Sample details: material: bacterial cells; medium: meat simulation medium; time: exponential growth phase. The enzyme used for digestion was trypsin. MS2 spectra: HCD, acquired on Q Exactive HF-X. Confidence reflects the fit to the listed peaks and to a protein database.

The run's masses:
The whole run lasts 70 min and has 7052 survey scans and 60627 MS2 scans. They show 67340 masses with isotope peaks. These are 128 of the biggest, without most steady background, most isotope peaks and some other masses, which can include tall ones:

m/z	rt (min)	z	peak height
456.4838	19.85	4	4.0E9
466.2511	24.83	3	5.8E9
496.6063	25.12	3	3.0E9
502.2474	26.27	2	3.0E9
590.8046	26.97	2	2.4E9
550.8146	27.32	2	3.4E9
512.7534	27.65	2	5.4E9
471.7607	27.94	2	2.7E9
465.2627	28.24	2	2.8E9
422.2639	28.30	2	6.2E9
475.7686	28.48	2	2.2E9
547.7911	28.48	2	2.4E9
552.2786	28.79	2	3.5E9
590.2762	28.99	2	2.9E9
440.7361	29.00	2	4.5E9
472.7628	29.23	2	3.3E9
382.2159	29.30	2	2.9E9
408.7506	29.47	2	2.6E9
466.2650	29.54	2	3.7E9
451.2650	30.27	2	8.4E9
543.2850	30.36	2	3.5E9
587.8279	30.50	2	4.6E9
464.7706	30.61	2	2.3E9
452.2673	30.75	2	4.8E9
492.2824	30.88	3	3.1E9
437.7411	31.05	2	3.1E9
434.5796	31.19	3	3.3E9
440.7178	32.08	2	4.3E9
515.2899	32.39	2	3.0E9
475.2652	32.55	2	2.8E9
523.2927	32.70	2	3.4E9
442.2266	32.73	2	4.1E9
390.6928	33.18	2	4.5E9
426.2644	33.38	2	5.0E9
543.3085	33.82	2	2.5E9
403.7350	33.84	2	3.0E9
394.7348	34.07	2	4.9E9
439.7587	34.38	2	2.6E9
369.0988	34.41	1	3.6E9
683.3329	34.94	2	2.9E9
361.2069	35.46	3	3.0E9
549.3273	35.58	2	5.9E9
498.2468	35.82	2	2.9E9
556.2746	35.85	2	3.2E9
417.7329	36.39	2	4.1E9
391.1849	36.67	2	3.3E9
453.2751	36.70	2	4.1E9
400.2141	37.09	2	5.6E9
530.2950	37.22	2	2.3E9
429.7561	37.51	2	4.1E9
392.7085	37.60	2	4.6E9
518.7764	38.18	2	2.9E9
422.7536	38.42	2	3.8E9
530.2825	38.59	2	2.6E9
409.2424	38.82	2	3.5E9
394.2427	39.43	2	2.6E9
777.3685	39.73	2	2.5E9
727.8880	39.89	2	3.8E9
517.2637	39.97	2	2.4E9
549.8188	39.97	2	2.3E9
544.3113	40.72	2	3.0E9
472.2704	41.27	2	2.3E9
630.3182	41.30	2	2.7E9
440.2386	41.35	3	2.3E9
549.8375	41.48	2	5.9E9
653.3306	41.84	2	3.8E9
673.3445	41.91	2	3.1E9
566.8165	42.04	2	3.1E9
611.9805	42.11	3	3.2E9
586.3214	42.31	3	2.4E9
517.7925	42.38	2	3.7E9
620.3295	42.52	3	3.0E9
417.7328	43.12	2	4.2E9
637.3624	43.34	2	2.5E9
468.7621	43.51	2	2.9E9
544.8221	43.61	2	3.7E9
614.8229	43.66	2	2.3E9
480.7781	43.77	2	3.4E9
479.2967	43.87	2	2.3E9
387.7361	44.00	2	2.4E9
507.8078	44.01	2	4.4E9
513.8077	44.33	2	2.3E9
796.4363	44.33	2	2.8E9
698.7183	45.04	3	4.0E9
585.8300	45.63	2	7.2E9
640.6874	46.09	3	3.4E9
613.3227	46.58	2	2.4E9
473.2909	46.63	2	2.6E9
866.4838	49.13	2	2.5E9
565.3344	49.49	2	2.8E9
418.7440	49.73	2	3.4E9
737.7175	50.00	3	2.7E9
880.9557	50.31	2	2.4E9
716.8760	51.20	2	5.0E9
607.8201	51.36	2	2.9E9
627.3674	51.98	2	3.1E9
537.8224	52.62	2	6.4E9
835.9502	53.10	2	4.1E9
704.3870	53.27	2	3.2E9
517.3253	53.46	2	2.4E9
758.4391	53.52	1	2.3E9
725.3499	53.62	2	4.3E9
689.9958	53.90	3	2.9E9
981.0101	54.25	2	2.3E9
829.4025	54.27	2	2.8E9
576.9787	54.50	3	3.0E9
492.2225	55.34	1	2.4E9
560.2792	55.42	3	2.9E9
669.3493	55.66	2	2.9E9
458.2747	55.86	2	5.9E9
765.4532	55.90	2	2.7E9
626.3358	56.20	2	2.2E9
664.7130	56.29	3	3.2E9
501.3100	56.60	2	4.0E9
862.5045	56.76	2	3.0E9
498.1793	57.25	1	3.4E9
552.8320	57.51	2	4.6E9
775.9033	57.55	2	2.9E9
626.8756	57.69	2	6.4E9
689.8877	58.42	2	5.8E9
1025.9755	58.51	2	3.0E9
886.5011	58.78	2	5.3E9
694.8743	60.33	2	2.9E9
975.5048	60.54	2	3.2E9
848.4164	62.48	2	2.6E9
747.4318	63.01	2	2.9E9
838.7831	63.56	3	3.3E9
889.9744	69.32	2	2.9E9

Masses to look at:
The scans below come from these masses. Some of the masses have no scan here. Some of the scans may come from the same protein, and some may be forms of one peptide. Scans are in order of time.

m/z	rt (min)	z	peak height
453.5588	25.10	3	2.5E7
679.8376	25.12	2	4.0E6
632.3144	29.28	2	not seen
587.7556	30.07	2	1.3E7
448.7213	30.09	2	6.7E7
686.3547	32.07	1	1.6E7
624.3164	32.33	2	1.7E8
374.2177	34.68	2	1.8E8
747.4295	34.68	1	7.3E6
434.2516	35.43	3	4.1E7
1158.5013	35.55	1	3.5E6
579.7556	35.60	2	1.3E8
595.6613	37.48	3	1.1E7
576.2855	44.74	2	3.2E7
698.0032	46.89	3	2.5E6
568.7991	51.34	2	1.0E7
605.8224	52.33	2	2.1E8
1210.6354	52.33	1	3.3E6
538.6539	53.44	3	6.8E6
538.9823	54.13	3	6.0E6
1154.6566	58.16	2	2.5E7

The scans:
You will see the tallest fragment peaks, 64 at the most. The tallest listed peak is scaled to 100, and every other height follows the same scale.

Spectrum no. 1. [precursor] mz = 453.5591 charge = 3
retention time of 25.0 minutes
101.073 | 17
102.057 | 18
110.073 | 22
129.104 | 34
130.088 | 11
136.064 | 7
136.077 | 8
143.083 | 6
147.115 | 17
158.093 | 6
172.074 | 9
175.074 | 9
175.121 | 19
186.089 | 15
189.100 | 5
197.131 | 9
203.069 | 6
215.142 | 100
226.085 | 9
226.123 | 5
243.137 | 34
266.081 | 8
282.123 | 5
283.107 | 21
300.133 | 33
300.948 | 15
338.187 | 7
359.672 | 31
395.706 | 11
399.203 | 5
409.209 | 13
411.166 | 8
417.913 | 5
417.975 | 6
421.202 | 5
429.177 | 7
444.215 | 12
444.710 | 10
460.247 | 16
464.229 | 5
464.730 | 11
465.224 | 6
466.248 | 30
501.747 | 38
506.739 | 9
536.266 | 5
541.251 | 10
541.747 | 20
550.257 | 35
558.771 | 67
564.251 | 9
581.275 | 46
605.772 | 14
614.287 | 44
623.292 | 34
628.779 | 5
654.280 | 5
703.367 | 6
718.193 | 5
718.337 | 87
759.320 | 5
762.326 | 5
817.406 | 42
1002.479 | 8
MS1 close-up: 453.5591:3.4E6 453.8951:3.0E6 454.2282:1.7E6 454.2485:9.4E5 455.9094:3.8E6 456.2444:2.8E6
Annotated peaks: 175.12 [y1+], 338.19 [y2+], 466.25 [y3+], 581.28 [y4+], 718.34 [y5+], 359.67 [y5++], 817.41 [y6+], 409.21 [y6++], 501.75 [y8++], 558.77 [y9++], 623.29 [y10++], 243.14 [b2+], 158.09 [y1-NH3+], 564.25 [y4-NH3+], 464.23 [y7-H2O++], 550.26 [y9-NH3++], 614.29 [y10-H2O++], 215.14 [a2+], 172.07 [int(NG)], 186.09 [int(GQ)], 300.13 [int(NGQ)], 399.20 [int(NGQV)], 429.18 [int(ENGQ)], 101.07 [imm Q], 102.06 [imm E], 110.07 [imm H], 136.08 [imm Y]
Best candidate: LENGQVHDQYR [99%]

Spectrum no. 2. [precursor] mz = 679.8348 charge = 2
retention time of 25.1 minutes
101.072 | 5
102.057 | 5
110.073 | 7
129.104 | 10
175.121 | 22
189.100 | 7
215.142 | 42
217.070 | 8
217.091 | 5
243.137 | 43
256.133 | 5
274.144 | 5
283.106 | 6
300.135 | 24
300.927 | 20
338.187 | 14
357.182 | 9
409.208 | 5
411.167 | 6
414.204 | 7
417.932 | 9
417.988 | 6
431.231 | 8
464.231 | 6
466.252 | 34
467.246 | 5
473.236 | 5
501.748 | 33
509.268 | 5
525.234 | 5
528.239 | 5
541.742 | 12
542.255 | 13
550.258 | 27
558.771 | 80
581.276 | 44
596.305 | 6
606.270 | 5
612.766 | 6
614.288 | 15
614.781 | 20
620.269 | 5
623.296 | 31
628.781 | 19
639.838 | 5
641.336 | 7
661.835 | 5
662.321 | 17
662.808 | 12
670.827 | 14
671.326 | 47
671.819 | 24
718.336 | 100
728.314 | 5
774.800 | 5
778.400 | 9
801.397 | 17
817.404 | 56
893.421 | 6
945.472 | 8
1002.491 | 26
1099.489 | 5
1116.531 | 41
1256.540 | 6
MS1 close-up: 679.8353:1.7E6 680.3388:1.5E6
The same neutral mass as scan 1, at another charge and at about the same time. Shared peaks include that scan's y3+, y4+, y5+, y6+, y6++, y8++, y9++ and y10++.
Annotated peaks: 175.12 [y1+], 338.19 [y2+], 466.25 [y3+], 581.28 [y4+], 718.34 [y5+], 817.40 [y6+], 409.21 [y6++], 945.47 [y7+], 473.24 [y7++], 1002.49 [y8+], 501.75 [y8++], 1116.53 [y9+], 558.77 [y9++], 623.30 [y10++], 243.14 [b2+], 357.18 [b3+], 414.20 [b4+], 641.34 [b6+], 778.40 [b7+], 893.42 [b8+], 464.23 [y7-H2O++], 550.26 [y9-NH3++], 614.29 [y10-H2O++], 614.78 [y10-NH3++], 525.23 [b5-NH3+], 215.14 [a2+], 670.83 [precursor-H2O++], 671.33 [precursor-NH3++], 300.14 [int(NGQ)], 101.07 [imm Q], 102.06 [imm E], 110.07 [imm H]
Best candidate: LENGQVHDQYR [99%]

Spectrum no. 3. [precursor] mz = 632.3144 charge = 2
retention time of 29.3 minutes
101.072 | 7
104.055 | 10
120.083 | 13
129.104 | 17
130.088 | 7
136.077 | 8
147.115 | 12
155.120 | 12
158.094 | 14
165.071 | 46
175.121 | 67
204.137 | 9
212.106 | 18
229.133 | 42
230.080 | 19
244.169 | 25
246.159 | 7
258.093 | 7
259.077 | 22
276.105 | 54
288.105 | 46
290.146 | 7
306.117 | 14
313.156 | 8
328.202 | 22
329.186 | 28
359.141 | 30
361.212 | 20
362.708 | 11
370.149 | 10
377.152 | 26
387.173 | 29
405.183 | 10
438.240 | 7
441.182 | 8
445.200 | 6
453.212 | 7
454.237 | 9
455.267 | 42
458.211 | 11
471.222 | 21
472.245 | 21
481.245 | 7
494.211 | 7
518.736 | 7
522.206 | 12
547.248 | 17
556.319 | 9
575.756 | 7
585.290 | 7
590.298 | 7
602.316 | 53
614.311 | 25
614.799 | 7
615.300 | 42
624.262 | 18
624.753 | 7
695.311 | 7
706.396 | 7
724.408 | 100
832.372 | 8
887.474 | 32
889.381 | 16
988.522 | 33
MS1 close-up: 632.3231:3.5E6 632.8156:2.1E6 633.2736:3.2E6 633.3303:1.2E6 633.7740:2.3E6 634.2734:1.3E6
Annotated peaks: 147.12 [y1+], 244.17 [y2+], 455.27 [y4+], 556.32 [y5+], 724.41 [y7+], 362.71 [y7++], 887.47 [y8+], 988.52 [y9+], 276.11 [b2+], 377.15 [b3+], 129.10 [y1-H2O+], 130.09 [y1-NH3+], 438.24 [y4-NH3+], 706.40 [y7-H2O+], 212.11 [b2-CH4SO+], 258.09 [b2-H2O+], 259.08 [b2-NH3+], 313.16 [b3-CH4SO+], 359.14 [b3-H2O+], 522.21 [b4-H2O+], 889.38 [b8-NH3+], 481.25 [int(PATPN)], 101.07 [imm Q], 104.06 [imm M], 136.08 [imm Y]
Best candidate: M[+15.9949]QTYPATPNPK [99%]

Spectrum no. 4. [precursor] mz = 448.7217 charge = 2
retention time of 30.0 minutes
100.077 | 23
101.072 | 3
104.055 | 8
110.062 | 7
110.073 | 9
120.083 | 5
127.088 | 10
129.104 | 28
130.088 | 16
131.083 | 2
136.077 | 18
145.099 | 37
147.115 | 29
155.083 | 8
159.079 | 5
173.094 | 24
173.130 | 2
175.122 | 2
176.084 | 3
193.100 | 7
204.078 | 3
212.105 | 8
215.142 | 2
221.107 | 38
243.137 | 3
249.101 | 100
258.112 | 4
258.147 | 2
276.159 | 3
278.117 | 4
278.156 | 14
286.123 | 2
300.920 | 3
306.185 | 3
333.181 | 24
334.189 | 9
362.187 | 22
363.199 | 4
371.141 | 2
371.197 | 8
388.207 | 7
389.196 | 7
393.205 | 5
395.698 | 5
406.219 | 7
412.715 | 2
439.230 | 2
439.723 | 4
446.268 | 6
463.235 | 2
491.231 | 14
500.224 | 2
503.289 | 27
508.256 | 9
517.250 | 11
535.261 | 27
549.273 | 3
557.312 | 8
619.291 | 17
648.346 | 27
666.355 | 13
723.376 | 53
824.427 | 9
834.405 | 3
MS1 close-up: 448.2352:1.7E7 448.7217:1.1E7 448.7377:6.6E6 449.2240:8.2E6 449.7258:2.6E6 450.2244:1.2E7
Annotated peaks: 147.12 [y1+], 278.16 [y2+], 406.22 [y3+], 535.26 [y4+], 648.35 [y5+], 393.21 [y6++], 249.10 [b2+], 362.19 [b3+], 491.23 [b4+], 619.29 [b5+], 129.10 [y1-H2O+], 130.09 [y1-NH3+], 388.21 [y3-H2O+], 517.25 [y4-H2O+], 221.11 [a2+], 334.19 [a3+], 463.24 [a4+], 439.72 [precursor-H2O++], 215.14 [int(IE-CO)], 243.14 [int(IE)], 258.11 [int(EQ)], 371.20 [int(IEQ)], 508.26 [int(HIEQ)], 101.07 [imm Q], 104.06 [imm M], 110.07 [imm H]
Best candidate: [-17.0265]-QHIEQMK [90%]
Likely also present: ATGYGIGEK [z=2] - 173.09 [b2+], 276.16 [y2+], 333.18 [y3+], 446.27 [y4+], 503.29 [y5+], 666.36 [y6+], 723.38 [y7+], 824.43 [y8+]

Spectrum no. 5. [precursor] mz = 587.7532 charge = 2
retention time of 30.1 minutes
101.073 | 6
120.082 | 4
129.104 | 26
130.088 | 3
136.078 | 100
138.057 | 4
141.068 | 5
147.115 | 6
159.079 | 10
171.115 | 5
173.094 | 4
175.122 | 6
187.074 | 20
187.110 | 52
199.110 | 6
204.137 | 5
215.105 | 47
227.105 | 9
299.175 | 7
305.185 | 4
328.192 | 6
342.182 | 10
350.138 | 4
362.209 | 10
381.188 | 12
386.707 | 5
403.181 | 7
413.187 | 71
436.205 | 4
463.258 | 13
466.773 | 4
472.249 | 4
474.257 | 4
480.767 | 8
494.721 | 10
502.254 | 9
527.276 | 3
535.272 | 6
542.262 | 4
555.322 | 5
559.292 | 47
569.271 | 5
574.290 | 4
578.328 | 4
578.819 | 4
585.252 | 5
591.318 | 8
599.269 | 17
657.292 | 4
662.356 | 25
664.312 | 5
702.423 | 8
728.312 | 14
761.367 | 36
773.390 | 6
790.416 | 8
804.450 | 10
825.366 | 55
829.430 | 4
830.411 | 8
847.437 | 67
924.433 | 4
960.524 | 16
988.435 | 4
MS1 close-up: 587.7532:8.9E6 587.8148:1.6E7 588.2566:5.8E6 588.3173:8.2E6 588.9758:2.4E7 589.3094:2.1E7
Annotated peaks: 175.12 [y1+], 436.21 [y3+], 599.27 [y4+], 728.31 [y5+], 825.37 [y6+], 413.19 [y6++], 988.44 [y7+], 494.72 [y7++], 187.07 [b2+], 350.14 [b3+], 535.27 [y4-CH4SO+], 664.31 [y5-CH4SO+], 761.37 [y6-CH4SO+], 381.19 [y6-CH4SO++], 924.43 [y7-CH4SO+], 159.08 [a2+], 136.08 [imm Y]
Best candidate: GEYPEYM[+15.9949]NR [99%]

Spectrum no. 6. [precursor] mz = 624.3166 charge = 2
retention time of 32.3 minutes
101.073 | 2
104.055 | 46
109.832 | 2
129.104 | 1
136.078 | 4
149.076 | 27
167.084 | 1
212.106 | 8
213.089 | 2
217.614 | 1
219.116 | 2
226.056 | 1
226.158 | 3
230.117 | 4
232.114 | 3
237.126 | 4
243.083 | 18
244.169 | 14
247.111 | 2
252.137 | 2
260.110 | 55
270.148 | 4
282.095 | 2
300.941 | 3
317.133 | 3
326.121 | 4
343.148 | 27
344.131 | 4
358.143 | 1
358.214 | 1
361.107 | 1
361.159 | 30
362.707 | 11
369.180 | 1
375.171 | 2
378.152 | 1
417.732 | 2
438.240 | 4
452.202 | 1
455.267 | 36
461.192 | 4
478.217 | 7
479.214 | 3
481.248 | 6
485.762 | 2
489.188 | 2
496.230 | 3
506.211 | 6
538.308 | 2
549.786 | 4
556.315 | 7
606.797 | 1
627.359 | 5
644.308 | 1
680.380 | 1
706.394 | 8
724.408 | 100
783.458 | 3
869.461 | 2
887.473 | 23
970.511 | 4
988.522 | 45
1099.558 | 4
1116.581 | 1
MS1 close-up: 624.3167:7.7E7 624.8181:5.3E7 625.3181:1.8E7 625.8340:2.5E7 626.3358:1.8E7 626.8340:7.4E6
Compared with scan 3, this peptide measures about 16.00 Da lighter. Shared peaks include that scan's y2+, y4+, y5+, y7+, y7++, y8+ and y9+. Shifted by that mass: that scan's b2+ to 260.11, b3+ to 361.16.
Annotated peaks: 244.17 [y2+], 358.21 [y3+], 455.27 [y4+], 556.32 [y5+], 627.36 [y6+], 724.41 [y7+], 362.71 [y7++], 887.47 [y8+], 988.52 [y9+], 1116.58 [y10+], 260.11 [b2+], 361.16 [b3+], 129.10 [y1-H2O+], 226.16 [y2-H2O+], 438.24 [y4-NH3+], 538.31 [y5-H2O+], 270.15 [y5-NH3++], 706.39 [y7-H2O+], 869.46 [y8-H2O+], 970.51 [y9-H2O+], 485.76 [y9-H2O++], 1099.56 [y10-NH3+], 549.79 [y10-H2O++], 243.08 [b2-NH3+], 343.15 [b3-H2O+], 344.13 [b3-NH3+], 506.21 [b4-H2O+], 232.11 [a2+], 212.11 [int(PN)], 230.12 [int(QT)], 481.25 [int(PATPN)], 101.07 [imm Q], 104.06 [imm M], 136.08 [imm Y]
Best candidate: MQTYPATPNPK [99%]

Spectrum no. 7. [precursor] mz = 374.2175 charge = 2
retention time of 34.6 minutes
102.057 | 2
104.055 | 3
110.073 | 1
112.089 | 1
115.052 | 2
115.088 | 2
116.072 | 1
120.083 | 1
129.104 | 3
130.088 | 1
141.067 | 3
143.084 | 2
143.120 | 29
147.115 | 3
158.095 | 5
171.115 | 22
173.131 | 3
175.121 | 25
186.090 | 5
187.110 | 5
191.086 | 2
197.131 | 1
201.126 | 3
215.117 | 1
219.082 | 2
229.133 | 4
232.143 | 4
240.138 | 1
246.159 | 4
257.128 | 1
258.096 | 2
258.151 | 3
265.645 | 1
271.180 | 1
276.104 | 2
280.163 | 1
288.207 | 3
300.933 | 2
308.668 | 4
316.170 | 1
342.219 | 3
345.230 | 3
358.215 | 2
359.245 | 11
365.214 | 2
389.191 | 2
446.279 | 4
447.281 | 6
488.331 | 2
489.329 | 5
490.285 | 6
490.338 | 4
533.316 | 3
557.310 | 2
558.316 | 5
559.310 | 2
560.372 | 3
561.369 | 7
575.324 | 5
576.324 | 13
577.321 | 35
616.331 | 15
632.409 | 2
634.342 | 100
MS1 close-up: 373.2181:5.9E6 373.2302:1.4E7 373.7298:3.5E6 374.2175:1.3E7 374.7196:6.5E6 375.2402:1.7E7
Annotated peaks: 175.12 [y1+], 246.16 [y2+], 359.25 [y3+], 490.29 [y4+], 577.32 [y5+], 634.34 [y6+], 171.12 [b2+], 258.15 [b3+], 389.19 [b4+], 158.10 [y1-NH3+], 229.13 [y2-NH3+], 342.22 [y3-NH3+], 559.31 [y5-H2O+], 616.33 [y6-H2O+], 308.67 [y6-H2O++], 240.14 [b3-H2O+], 143.12 [a2+], 365.21 [precursor-H2O++], 191.09 [int(SM-CO)], 219.08 [int(SM)], 258.10 [int(GSM-H2O)], 276.10 [int(GSM)], 104.06 [imm M], 112.09 [imm R-NH3]
Best candidate: IGSMLAR [99%]

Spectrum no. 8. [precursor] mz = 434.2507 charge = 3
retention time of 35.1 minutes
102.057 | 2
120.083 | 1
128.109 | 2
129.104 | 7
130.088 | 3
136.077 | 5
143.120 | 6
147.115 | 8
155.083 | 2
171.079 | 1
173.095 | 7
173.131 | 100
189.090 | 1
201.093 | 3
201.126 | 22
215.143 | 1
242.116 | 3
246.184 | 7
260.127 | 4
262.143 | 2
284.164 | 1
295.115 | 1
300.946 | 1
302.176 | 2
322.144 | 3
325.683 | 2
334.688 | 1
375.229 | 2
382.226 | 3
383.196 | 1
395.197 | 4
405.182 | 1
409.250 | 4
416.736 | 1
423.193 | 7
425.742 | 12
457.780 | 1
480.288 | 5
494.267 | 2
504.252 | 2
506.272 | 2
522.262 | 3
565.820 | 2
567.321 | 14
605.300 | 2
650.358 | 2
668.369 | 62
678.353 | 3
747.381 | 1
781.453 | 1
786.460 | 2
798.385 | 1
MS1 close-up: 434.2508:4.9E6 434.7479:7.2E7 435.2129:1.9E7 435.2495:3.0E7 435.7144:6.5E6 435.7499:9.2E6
Annotated peaks: 786.46 [y6+], 457.78 [y7++], 565.82 [y9++], 143.12 [a2+], 102.06 [imm E]
Best candidate: GLSEKEQLQIR [70%]

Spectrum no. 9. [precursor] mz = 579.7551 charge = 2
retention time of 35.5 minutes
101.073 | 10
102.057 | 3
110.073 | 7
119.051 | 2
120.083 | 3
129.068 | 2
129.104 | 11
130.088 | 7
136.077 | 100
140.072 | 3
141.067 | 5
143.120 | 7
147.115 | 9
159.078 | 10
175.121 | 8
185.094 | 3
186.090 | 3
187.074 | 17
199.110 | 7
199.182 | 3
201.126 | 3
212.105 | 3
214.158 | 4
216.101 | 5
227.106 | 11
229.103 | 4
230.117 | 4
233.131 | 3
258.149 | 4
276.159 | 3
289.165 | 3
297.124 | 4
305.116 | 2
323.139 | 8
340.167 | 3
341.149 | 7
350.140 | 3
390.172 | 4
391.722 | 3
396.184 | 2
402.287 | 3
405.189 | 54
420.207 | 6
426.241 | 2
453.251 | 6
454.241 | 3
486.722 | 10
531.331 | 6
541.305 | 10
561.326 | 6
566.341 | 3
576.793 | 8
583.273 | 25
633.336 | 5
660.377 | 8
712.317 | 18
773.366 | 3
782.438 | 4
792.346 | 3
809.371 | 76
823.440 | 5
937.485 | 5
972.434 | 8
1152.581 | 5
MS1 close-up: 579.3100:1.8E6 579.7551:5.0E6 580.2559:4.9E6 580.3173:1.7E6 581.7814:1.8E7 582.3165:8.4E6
Compared with scan 5, this peptide measures about 16.00 Da lighter. Recurring here: scan 5's b2+, b3+ and y1+. Moved by the same mass, divided by the ion's charge: scan 5's y3+ to 420.21, y4+ to 583.27, y5+ to 712.32, y6+ to 809.37, y6++ to 405.19.
Annotated peaks: 175.12 [y1+], 289.17 [y2+], 420.21 [y3+], 583.27 [y4+], 712.32 [y5+], 809.37 [y6+], 405.19 [y6++], 972.43 [y7+], 486.72 [y7++], 187.07 [b2+], 350.14 [b3+], 792.35 [y6-NH3+], 396.18 [y6-H2O++], 159.08 [a2+], 199.11 [int(PE-CO)], 227.11 [int(PE)], 390.17 [int(EYP)], 102.06 [imm E], 136.08 [imm Y]
Best candidate: GEYPEYMNR [99%]
Likely also present: QTQIISQNYEEVRK [z=3] - 147.12 [y1+], 230.12 [b2+], 402.29 [y3+], 531.33 [y4+], 660.38 [y5+], 823.44 [y6+], 937.49 [y7+], 1152.58 [y9+]

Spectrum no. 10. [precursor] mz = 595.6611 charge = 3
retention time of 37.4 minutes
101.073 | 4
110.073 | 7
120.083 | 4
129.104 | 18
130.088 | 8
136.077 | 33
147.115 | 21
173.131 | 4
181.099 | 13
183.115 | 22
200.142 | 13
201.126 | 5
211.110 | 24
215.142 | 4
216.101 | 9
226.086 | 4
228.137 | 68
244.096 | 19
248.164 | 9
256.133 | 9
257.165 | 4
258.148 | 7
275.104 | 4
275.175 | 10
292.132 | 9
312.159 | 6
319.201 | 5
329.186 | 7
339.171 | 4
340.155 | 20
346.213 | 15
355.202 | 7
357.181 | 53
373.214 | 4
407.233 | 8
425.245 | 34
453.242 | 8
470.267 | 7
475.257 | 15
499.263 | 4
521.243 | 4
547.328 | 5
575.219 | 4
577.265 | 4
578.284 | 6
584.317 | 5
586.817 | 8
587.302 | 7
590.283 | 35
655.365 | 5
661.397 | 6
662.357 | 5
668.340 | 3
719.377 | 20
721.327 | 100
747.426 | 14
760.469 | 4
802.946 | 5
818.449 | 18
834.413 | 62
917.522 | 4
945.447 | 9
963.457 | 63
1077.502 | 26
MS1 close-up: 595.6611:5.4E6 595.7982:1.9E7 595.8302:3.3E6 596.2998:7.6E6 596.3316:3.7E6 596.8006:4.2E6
Annotated peaks: 147.12 [y1+], 248.16 [y2+], 319.20 [y3+], 661.40 [y7+], 760.47 [y8+], 655.37 [y12++], 747.43 [y14++], 292.13 [b2+], 129.10 [y1-H2O+], 130.09 [y1-NH3+], 802.95 [y15-NH3++], 275.10 [b2-NH3+], 668.34 [b12-H2O++], 101.07 [imm Q], 110.07 [imm H], 120.08 [imm F], 136.08 [imm Y]
Best candidate: YQALHHQFVASAIATK [99%]
Likely also present: LNELMDEAQK [z=2] - 228.14 [b2+], 275.18 [y2+], 346.21 [y3+], 357.18 [b3+], 470.27 [b4+], 475.26 [y4+], 590.28 [y5+], 721.33 [y6+], 834.41 [y7+], 963.46 [y8+], 1077.50 [y9+]

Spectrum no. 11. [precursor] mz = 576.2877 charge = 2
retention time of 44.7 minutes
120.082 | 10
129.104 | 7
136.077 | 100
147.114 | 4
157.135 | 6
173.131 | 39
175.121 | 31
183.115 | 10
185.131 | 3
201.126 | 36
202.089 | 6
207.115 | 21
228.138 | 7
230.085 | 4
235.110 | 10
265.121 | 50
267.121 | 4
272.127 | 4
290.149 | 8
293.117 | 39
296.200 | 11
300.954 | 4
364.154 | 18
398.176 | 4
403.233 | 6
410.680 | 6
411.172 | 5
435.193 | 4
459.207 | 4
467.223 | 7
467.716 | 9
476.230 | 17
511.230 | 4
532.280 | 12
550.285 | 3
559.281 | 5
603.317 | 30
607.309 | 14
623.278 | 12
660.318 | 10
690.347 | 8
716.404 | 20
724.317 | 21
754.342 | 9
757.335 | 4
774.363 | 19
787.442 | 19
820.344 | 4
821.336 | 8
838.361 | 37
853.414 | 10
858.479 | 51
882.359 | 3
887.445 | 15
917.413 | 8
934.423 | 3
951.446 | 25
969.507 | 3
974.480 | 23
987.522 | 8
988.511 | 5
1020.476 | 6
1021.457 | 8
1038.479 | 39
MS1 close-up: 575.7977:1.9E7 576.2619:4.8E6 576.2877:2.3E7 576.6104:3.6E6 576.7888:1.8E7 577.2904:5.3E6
Annotated peaks: 175.12 [y1+], 290.15 [y2+], 476.23 [y3+], 724.32 [y5+], 838.36 [y6+], 951.45 [y7+], 1038.48 [y8+], 201.13 [b2+], 459.21 [y3-NH3+], 660.32 [y5-CH4SO+], 774.36 [y6-CH4SO+], 820.34 [y6-H2O+], 821.34 [y6-NH3+], 410.68 [y6-H2O++], 411.17 [y6-NH3++], 887.45 [y7-CH4SO+], 934.42 [y7-NH3+], 467.22 [y7-H2O++], 467.72 [y7-NH3++], 974.48 [y8-CH4SO+], 1020.48 [y8-H2O+], 1021.46 [y8-NH3+], 511.23 [y8-NH3++], 183.12 [b2-H2O+], 296.20 [b3-H2O+], 173.13 [a2+]
Best candidate: ISLNTM[+15.9949]WDR [99%]
Likely also present: YEAALAELDR [z=2] - 293.12 [b2+], 364.15 [b3+], 403.23 [y3+], 435.19 [b4+], 532.28 [y4+], 603.32 [y5+], 716.40 [y6+], 787.44 [y7+], 858.48 [y8+], 987.52 [y9+]

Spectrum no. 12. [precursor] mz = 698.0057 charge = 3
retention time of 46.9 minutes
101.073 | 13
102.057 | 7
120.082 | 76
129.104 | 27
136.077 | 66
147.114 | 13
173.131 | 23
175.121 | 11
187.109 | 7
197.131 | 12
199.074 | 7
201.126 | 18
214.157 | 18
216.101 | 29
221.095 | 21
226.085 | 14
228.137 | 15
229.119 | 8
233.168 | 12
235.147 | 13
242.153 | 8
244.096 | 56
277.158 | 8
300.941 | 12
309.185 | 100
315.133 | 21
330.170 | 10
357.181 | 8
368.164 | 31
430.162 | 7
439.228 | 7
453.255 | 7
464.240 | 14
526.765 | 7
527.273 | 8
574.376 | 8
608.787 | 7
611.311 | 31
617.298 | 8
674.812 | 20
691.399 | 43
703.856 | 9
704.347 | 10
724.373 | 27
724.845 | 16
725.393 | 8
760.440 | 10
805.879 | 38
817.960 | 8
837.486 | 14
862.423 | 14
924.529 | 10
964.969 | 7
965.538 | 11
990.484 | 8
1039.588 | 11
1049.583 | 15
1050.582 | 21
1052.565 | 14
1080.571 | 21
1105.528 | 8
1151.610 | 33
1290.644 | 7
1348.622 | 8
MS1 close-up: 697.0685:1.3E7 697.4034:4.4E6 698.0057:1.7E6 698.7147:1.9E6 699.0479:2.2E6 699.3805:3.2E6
Annotated peaks: 175.12 [y1+], 574.38 [y5+], 760.44 [y7+], 1105.53 [y10+], 617.30 [y11++], 1348.62 [y12+], 674.81 [y12++], 805.88 [y14++], 862.42 [y15++], 221.10 [b2+], 368.16 [b3+], 608.79 [y11-NH3++], 226.09 [int(GEG-H2O)], 244.10 [int(GEG)], 101.07 [imm Q], 102.06 [imm E], 120.08 [imm F], 136.08 [imm Y]
Best candidate: YGFIYVDQDDN[+0.9840]GEGTLKR picked at isotope +1 [55%]

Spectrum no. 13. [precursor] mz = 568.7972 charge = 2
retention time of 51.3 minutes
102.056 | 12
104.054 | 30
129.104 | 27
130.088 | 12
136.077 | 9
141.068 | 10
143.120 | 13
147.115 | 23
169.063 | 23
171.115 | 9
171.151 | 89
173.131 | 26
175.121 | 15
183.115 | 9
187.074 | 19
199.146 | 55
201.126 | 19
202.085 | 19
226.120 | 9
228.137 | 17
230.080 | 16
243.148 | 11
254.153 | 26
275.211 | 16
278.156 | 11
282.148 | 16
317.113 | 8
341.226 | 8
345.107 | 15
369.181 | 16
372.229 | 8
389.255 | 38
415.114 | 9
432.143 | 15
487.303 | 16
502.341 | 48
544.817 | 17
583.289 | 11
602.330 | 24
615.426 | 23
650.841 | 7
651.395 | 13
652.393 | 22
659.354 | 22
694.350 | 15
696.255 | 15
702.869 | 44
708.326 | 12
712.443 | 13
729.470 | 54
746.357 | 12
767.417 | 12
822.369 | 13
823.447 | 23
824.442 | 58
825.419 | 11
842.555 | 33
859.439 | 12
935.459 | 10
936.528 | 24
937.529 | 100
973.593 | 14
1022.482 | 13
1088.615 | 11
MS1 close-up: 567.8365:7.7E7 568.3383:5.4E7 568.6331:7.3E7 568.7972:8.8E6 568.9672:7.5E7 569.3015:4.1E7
Annotated peaks: 175.12 [y1+], 708.33 [y5+], 822.37 [y6+], 935.46 [y7+], 1022.48 [y8+], 201.13 [b2+], 183.12 [b2-H2O+], 173.13 [a2+], 104.05 [imm M]
Best candidate: ISLNTMWDR picked at isotope +1 [75%]

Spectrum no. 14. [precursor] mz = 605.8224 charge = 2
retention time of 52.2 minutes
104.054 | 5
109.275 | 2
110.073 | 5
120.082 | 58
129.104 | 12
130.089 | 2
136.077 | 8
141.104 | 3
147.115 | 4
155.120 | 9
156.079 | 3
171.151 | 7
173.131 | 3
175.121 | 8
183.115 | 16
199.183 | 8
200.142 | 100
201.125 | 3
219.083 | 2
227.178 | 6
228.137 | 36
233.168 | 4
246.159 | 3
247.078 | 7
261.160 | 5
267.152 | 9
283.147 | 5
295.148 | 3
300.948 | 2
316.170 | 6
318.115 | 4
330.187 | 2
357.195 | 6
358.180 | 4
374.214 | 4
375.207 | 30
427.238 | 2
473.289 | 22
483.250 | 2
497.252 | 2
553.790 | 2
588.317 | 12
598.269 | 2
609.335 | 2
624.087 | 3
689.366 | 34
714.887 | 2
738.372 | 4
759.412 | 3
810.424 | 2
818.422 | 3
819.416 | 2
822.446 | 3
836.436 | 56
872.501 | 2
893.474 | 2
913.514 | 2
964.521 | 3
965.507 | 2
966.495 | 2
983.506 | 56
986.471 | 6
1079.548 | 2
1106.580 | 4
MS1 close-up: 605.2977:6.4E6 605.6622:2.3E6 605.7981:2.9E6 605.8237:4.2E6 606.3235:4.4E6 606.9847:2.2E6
Annotated peaks: 175.12 [y1+], 246.16 [y2+], 473.29 [y4+], 588.32 [y5+], 689.37 [y6+], 836.44 [y7+], 983.51 [y8+], 228.14 [b2+], 375.21 [b3+], 818.42 [y7-H2O+], 483.25 [y8-H2O++], 357.20 [b3-H2O+], 358.18 [b3-NH3+], 819.42 [b7-H2O+], 200.14 [a2+], 267.15 [int(FF-CO)], 295.15 [int(FF)], 120.08 [imm F]
Best candidate: NLFFTDVQAR [99%]

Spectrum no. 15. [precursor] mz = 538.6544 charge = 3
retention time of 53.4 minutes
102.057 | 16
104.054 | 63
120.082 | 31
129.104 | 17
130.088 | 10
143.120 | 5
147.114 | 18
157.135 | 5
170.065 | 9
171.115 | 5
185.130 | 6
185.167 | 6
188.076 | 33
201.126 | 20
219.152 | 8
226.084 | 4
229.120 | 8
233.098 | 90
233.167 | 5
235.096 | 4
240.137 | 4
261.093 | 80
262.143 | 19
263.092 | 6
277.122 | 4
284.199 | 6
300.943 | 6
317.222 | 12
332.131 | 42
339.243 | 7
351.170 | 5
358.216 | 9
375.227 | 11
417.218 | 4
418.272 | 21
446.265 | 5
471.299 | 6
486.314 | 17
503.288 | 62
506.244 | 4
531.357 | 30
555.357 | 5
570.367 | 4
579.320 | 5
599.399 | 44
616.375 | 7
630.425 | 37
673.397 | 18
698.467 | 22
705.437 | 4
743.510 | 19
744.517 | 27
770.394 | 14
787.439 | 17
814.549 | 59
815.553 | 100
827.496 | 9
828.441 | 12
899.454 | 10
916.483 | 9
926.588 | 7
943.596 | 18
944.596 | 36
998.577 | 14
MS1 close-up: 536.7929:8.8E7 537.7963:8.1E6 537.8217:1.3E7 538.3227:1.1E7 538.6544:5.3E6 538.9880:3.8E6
Annotated peaks: 147.11 [y1+], 262.14 [y2+], 375.23 [y3+], 446.27 [y4+], 503.29 [y5+], 616.38 [y6+], 673.40 [y7+], 787.44 [y8+], 916.48 [y9+], 339.24 [b3+], 486.31 [b4+], 599.40 [b5+], 698.47 [b6+], 998.58 [b9+], 129.10 [y1-H2O+], 130.09 [y1-NH3+], 899.45 [y9-NH3+], 358.22 [int(PLF)], 471.30 [int(PLFI)], 570.37 [int(PLFIV)], 102.06 [imm E], 120.08 [imm F]
Best candidate: KPLFIVENGLGALDK [99%]
Likely also present: MEALVLTGIK [z=2] - 261.09 [b2+], 317.22 [y3+], 332.13 [b3+], 418.27 [y4+], 531.36 [y5+], 630.43 [y6+], 743.51 [y7+], 814.55 [y8+], 943.60 [y9+]

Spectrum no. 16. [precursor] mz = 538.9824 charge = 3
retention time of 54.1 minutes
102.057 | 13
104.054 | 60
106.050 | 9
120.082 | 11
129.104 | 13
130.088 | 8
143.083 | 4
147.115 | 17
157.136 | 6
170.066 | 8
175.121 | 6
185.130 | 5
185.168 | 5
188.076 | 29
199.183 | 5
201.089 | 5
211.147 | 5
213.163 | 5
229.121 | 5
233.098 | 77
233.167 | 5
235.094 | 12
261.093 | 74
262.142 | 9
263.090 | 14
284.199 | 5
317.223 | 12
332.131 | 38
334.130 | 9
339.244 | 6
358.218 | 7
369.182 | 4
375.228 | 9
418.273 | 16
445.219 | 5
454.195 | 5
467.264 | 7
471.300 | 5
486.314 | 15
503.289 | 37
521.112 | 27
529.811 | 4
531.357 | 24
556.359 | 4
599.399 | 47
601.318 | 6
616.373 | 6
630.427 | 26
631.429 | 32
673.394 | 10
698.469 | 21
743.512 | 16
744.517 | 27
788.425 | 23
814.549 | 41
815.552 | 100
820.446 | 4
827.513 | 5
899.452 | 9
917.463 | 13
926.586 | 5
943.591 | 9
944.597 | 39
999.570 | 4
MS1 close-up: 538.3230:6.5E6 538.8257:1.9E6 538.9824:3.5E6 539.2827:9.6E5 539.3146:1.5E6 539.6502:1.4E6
Relative to scan 15, the neutral mass is about 0.98 Da heavier. The peaks in common include scan 15's b5+, b6+, y1+, y2+, y3+, y5+, y6+ and y7+. Moved by the same mass: that scan's b9+ to 999.57, y8+ to 788.43, y9+ to 917.46.
Annotated peaks: 147.12 [y1+], 262.14 [y2+], 375.23 [y3+], 503.29 [y5+], 616.37 [y6+], 673.39 [y7+], 788.43 [y8+], 917.46 [y9+], 339.24 [b3+], 486.31 [b4+], 599.40 [b5+], 698.47 [b6+], 827.51 [b7+], 999.57 [b9+], 129.10 [y1-H2O+], 130.09 [y1-NH3+], 899.45 [y9-H2O+], 358.22 [int(PLF)], 471.30 [int(PLFI)], 102.06 [imm E], 120.08 [imm F]
Best candidate: KPLFIVEN[+0.9840]GLGALDK [99%]

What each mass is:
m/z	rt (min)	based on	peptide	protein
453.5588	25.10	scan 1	LENGQVHDQYR	Glycoside hydrolase family 1 protein (A0ABS7V1M9)
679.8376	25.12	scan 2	LENGQVHDQYR	Glycoside hydrolase family 1 protein (A0ABS7V1M9)
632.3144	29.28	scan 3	M[+15.9949]QTYPATPNPK	Glycoside hydrolase family 1 protein (A0ABS7V1M9)
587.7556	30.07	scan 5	GEYPEYM[+15.9949]NR	Glycoside hydrolase family 1 protein (A0ABS7V1M9)
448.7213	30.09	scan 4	[-17.0265]-QHIEQMK	Glycoside hydrolase family 1 protein (A0ABS7V1M9)
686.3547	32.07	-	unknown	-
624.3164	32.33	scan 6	MQTYPATPNPK	Glycoside hydrolase family 1 protein (A0ABS7V1M9)
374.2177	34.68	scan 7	IGSMLAR	Glycoside hydrolase family 1 protein (A0ABS7V1M9)
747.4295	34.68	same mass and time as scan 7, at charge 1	IGSMLAR	Glycoside hydrolase family 1 protein (A0ABS7V1M9)
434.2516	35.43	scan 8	GLSEKEQLQIR (uncertain)	Glycoside hydrolase family 1 protein (A0ABS7V1M9), if the peptide is right
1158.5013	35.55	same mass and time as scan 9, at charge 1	GEYPEYMNR	Glycoside hydrolase family 1 protein (A0ABS7V1M9)
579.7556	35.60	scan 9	GEYPEYMNR	Glycoside hydrolase family 1 protein (A0ABS7V1M9)
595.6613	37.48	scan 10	YQALHHQFVASAIATK	Glycoside hydrolase family 1 protein (A0ABS7V1M9)
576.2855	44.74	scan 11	ISLNTM[+15.9949]WDR	Glycoside hydrolase family 1 protein (A0ABS7V1M9)
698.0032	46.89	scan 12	YGFIYVDQDDN[+0.9840]GEGTLKR picked at isotope +1 (uncertain)	Glycoside hydrolase family 1 protein (A0ABS7V1M9), if the peptide is right
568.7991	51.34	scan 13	ISLNTMWDR picked at isotope +1 (uncertain)	Glycoside hydrolase family 1 protein (A0ABS7V1M9), if the peptide is right
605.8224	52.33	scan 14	NLFFTDVQAR	Glycoside hydrolase family 1 protein (A0ABS7V1M9)
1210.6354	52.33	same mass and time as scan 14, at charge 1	NLFFTDVQAR	Glycoside hydrolase family 1 protein (A0ABS7V1M9)
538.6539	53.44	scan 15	KPLFIVENGLGALDK	Glycoside hydrolase family 1 protein (A0ABS7V1M9)
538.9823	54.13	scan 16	KPLFIVEN[+0.9840]GLGALDK	Glycoside hydrolase family 1 protein (A0ABS7V1M9)
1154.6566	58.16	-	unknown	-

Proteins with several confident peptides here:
- Scans 1, 2, 3, 4, 5, 6, 7, 9, 10, 11, 14, 15 and 16: 9 peptides of Glycoside hydrolase family 1 protein (KIJ07_00780, A0ABS7V1M9). These scans cover residues 220-235, 246-263, 275-293, 367-375, 378-403 and 409-415 of its 484 residues. Scans 8, 12 and 13 may belong here too.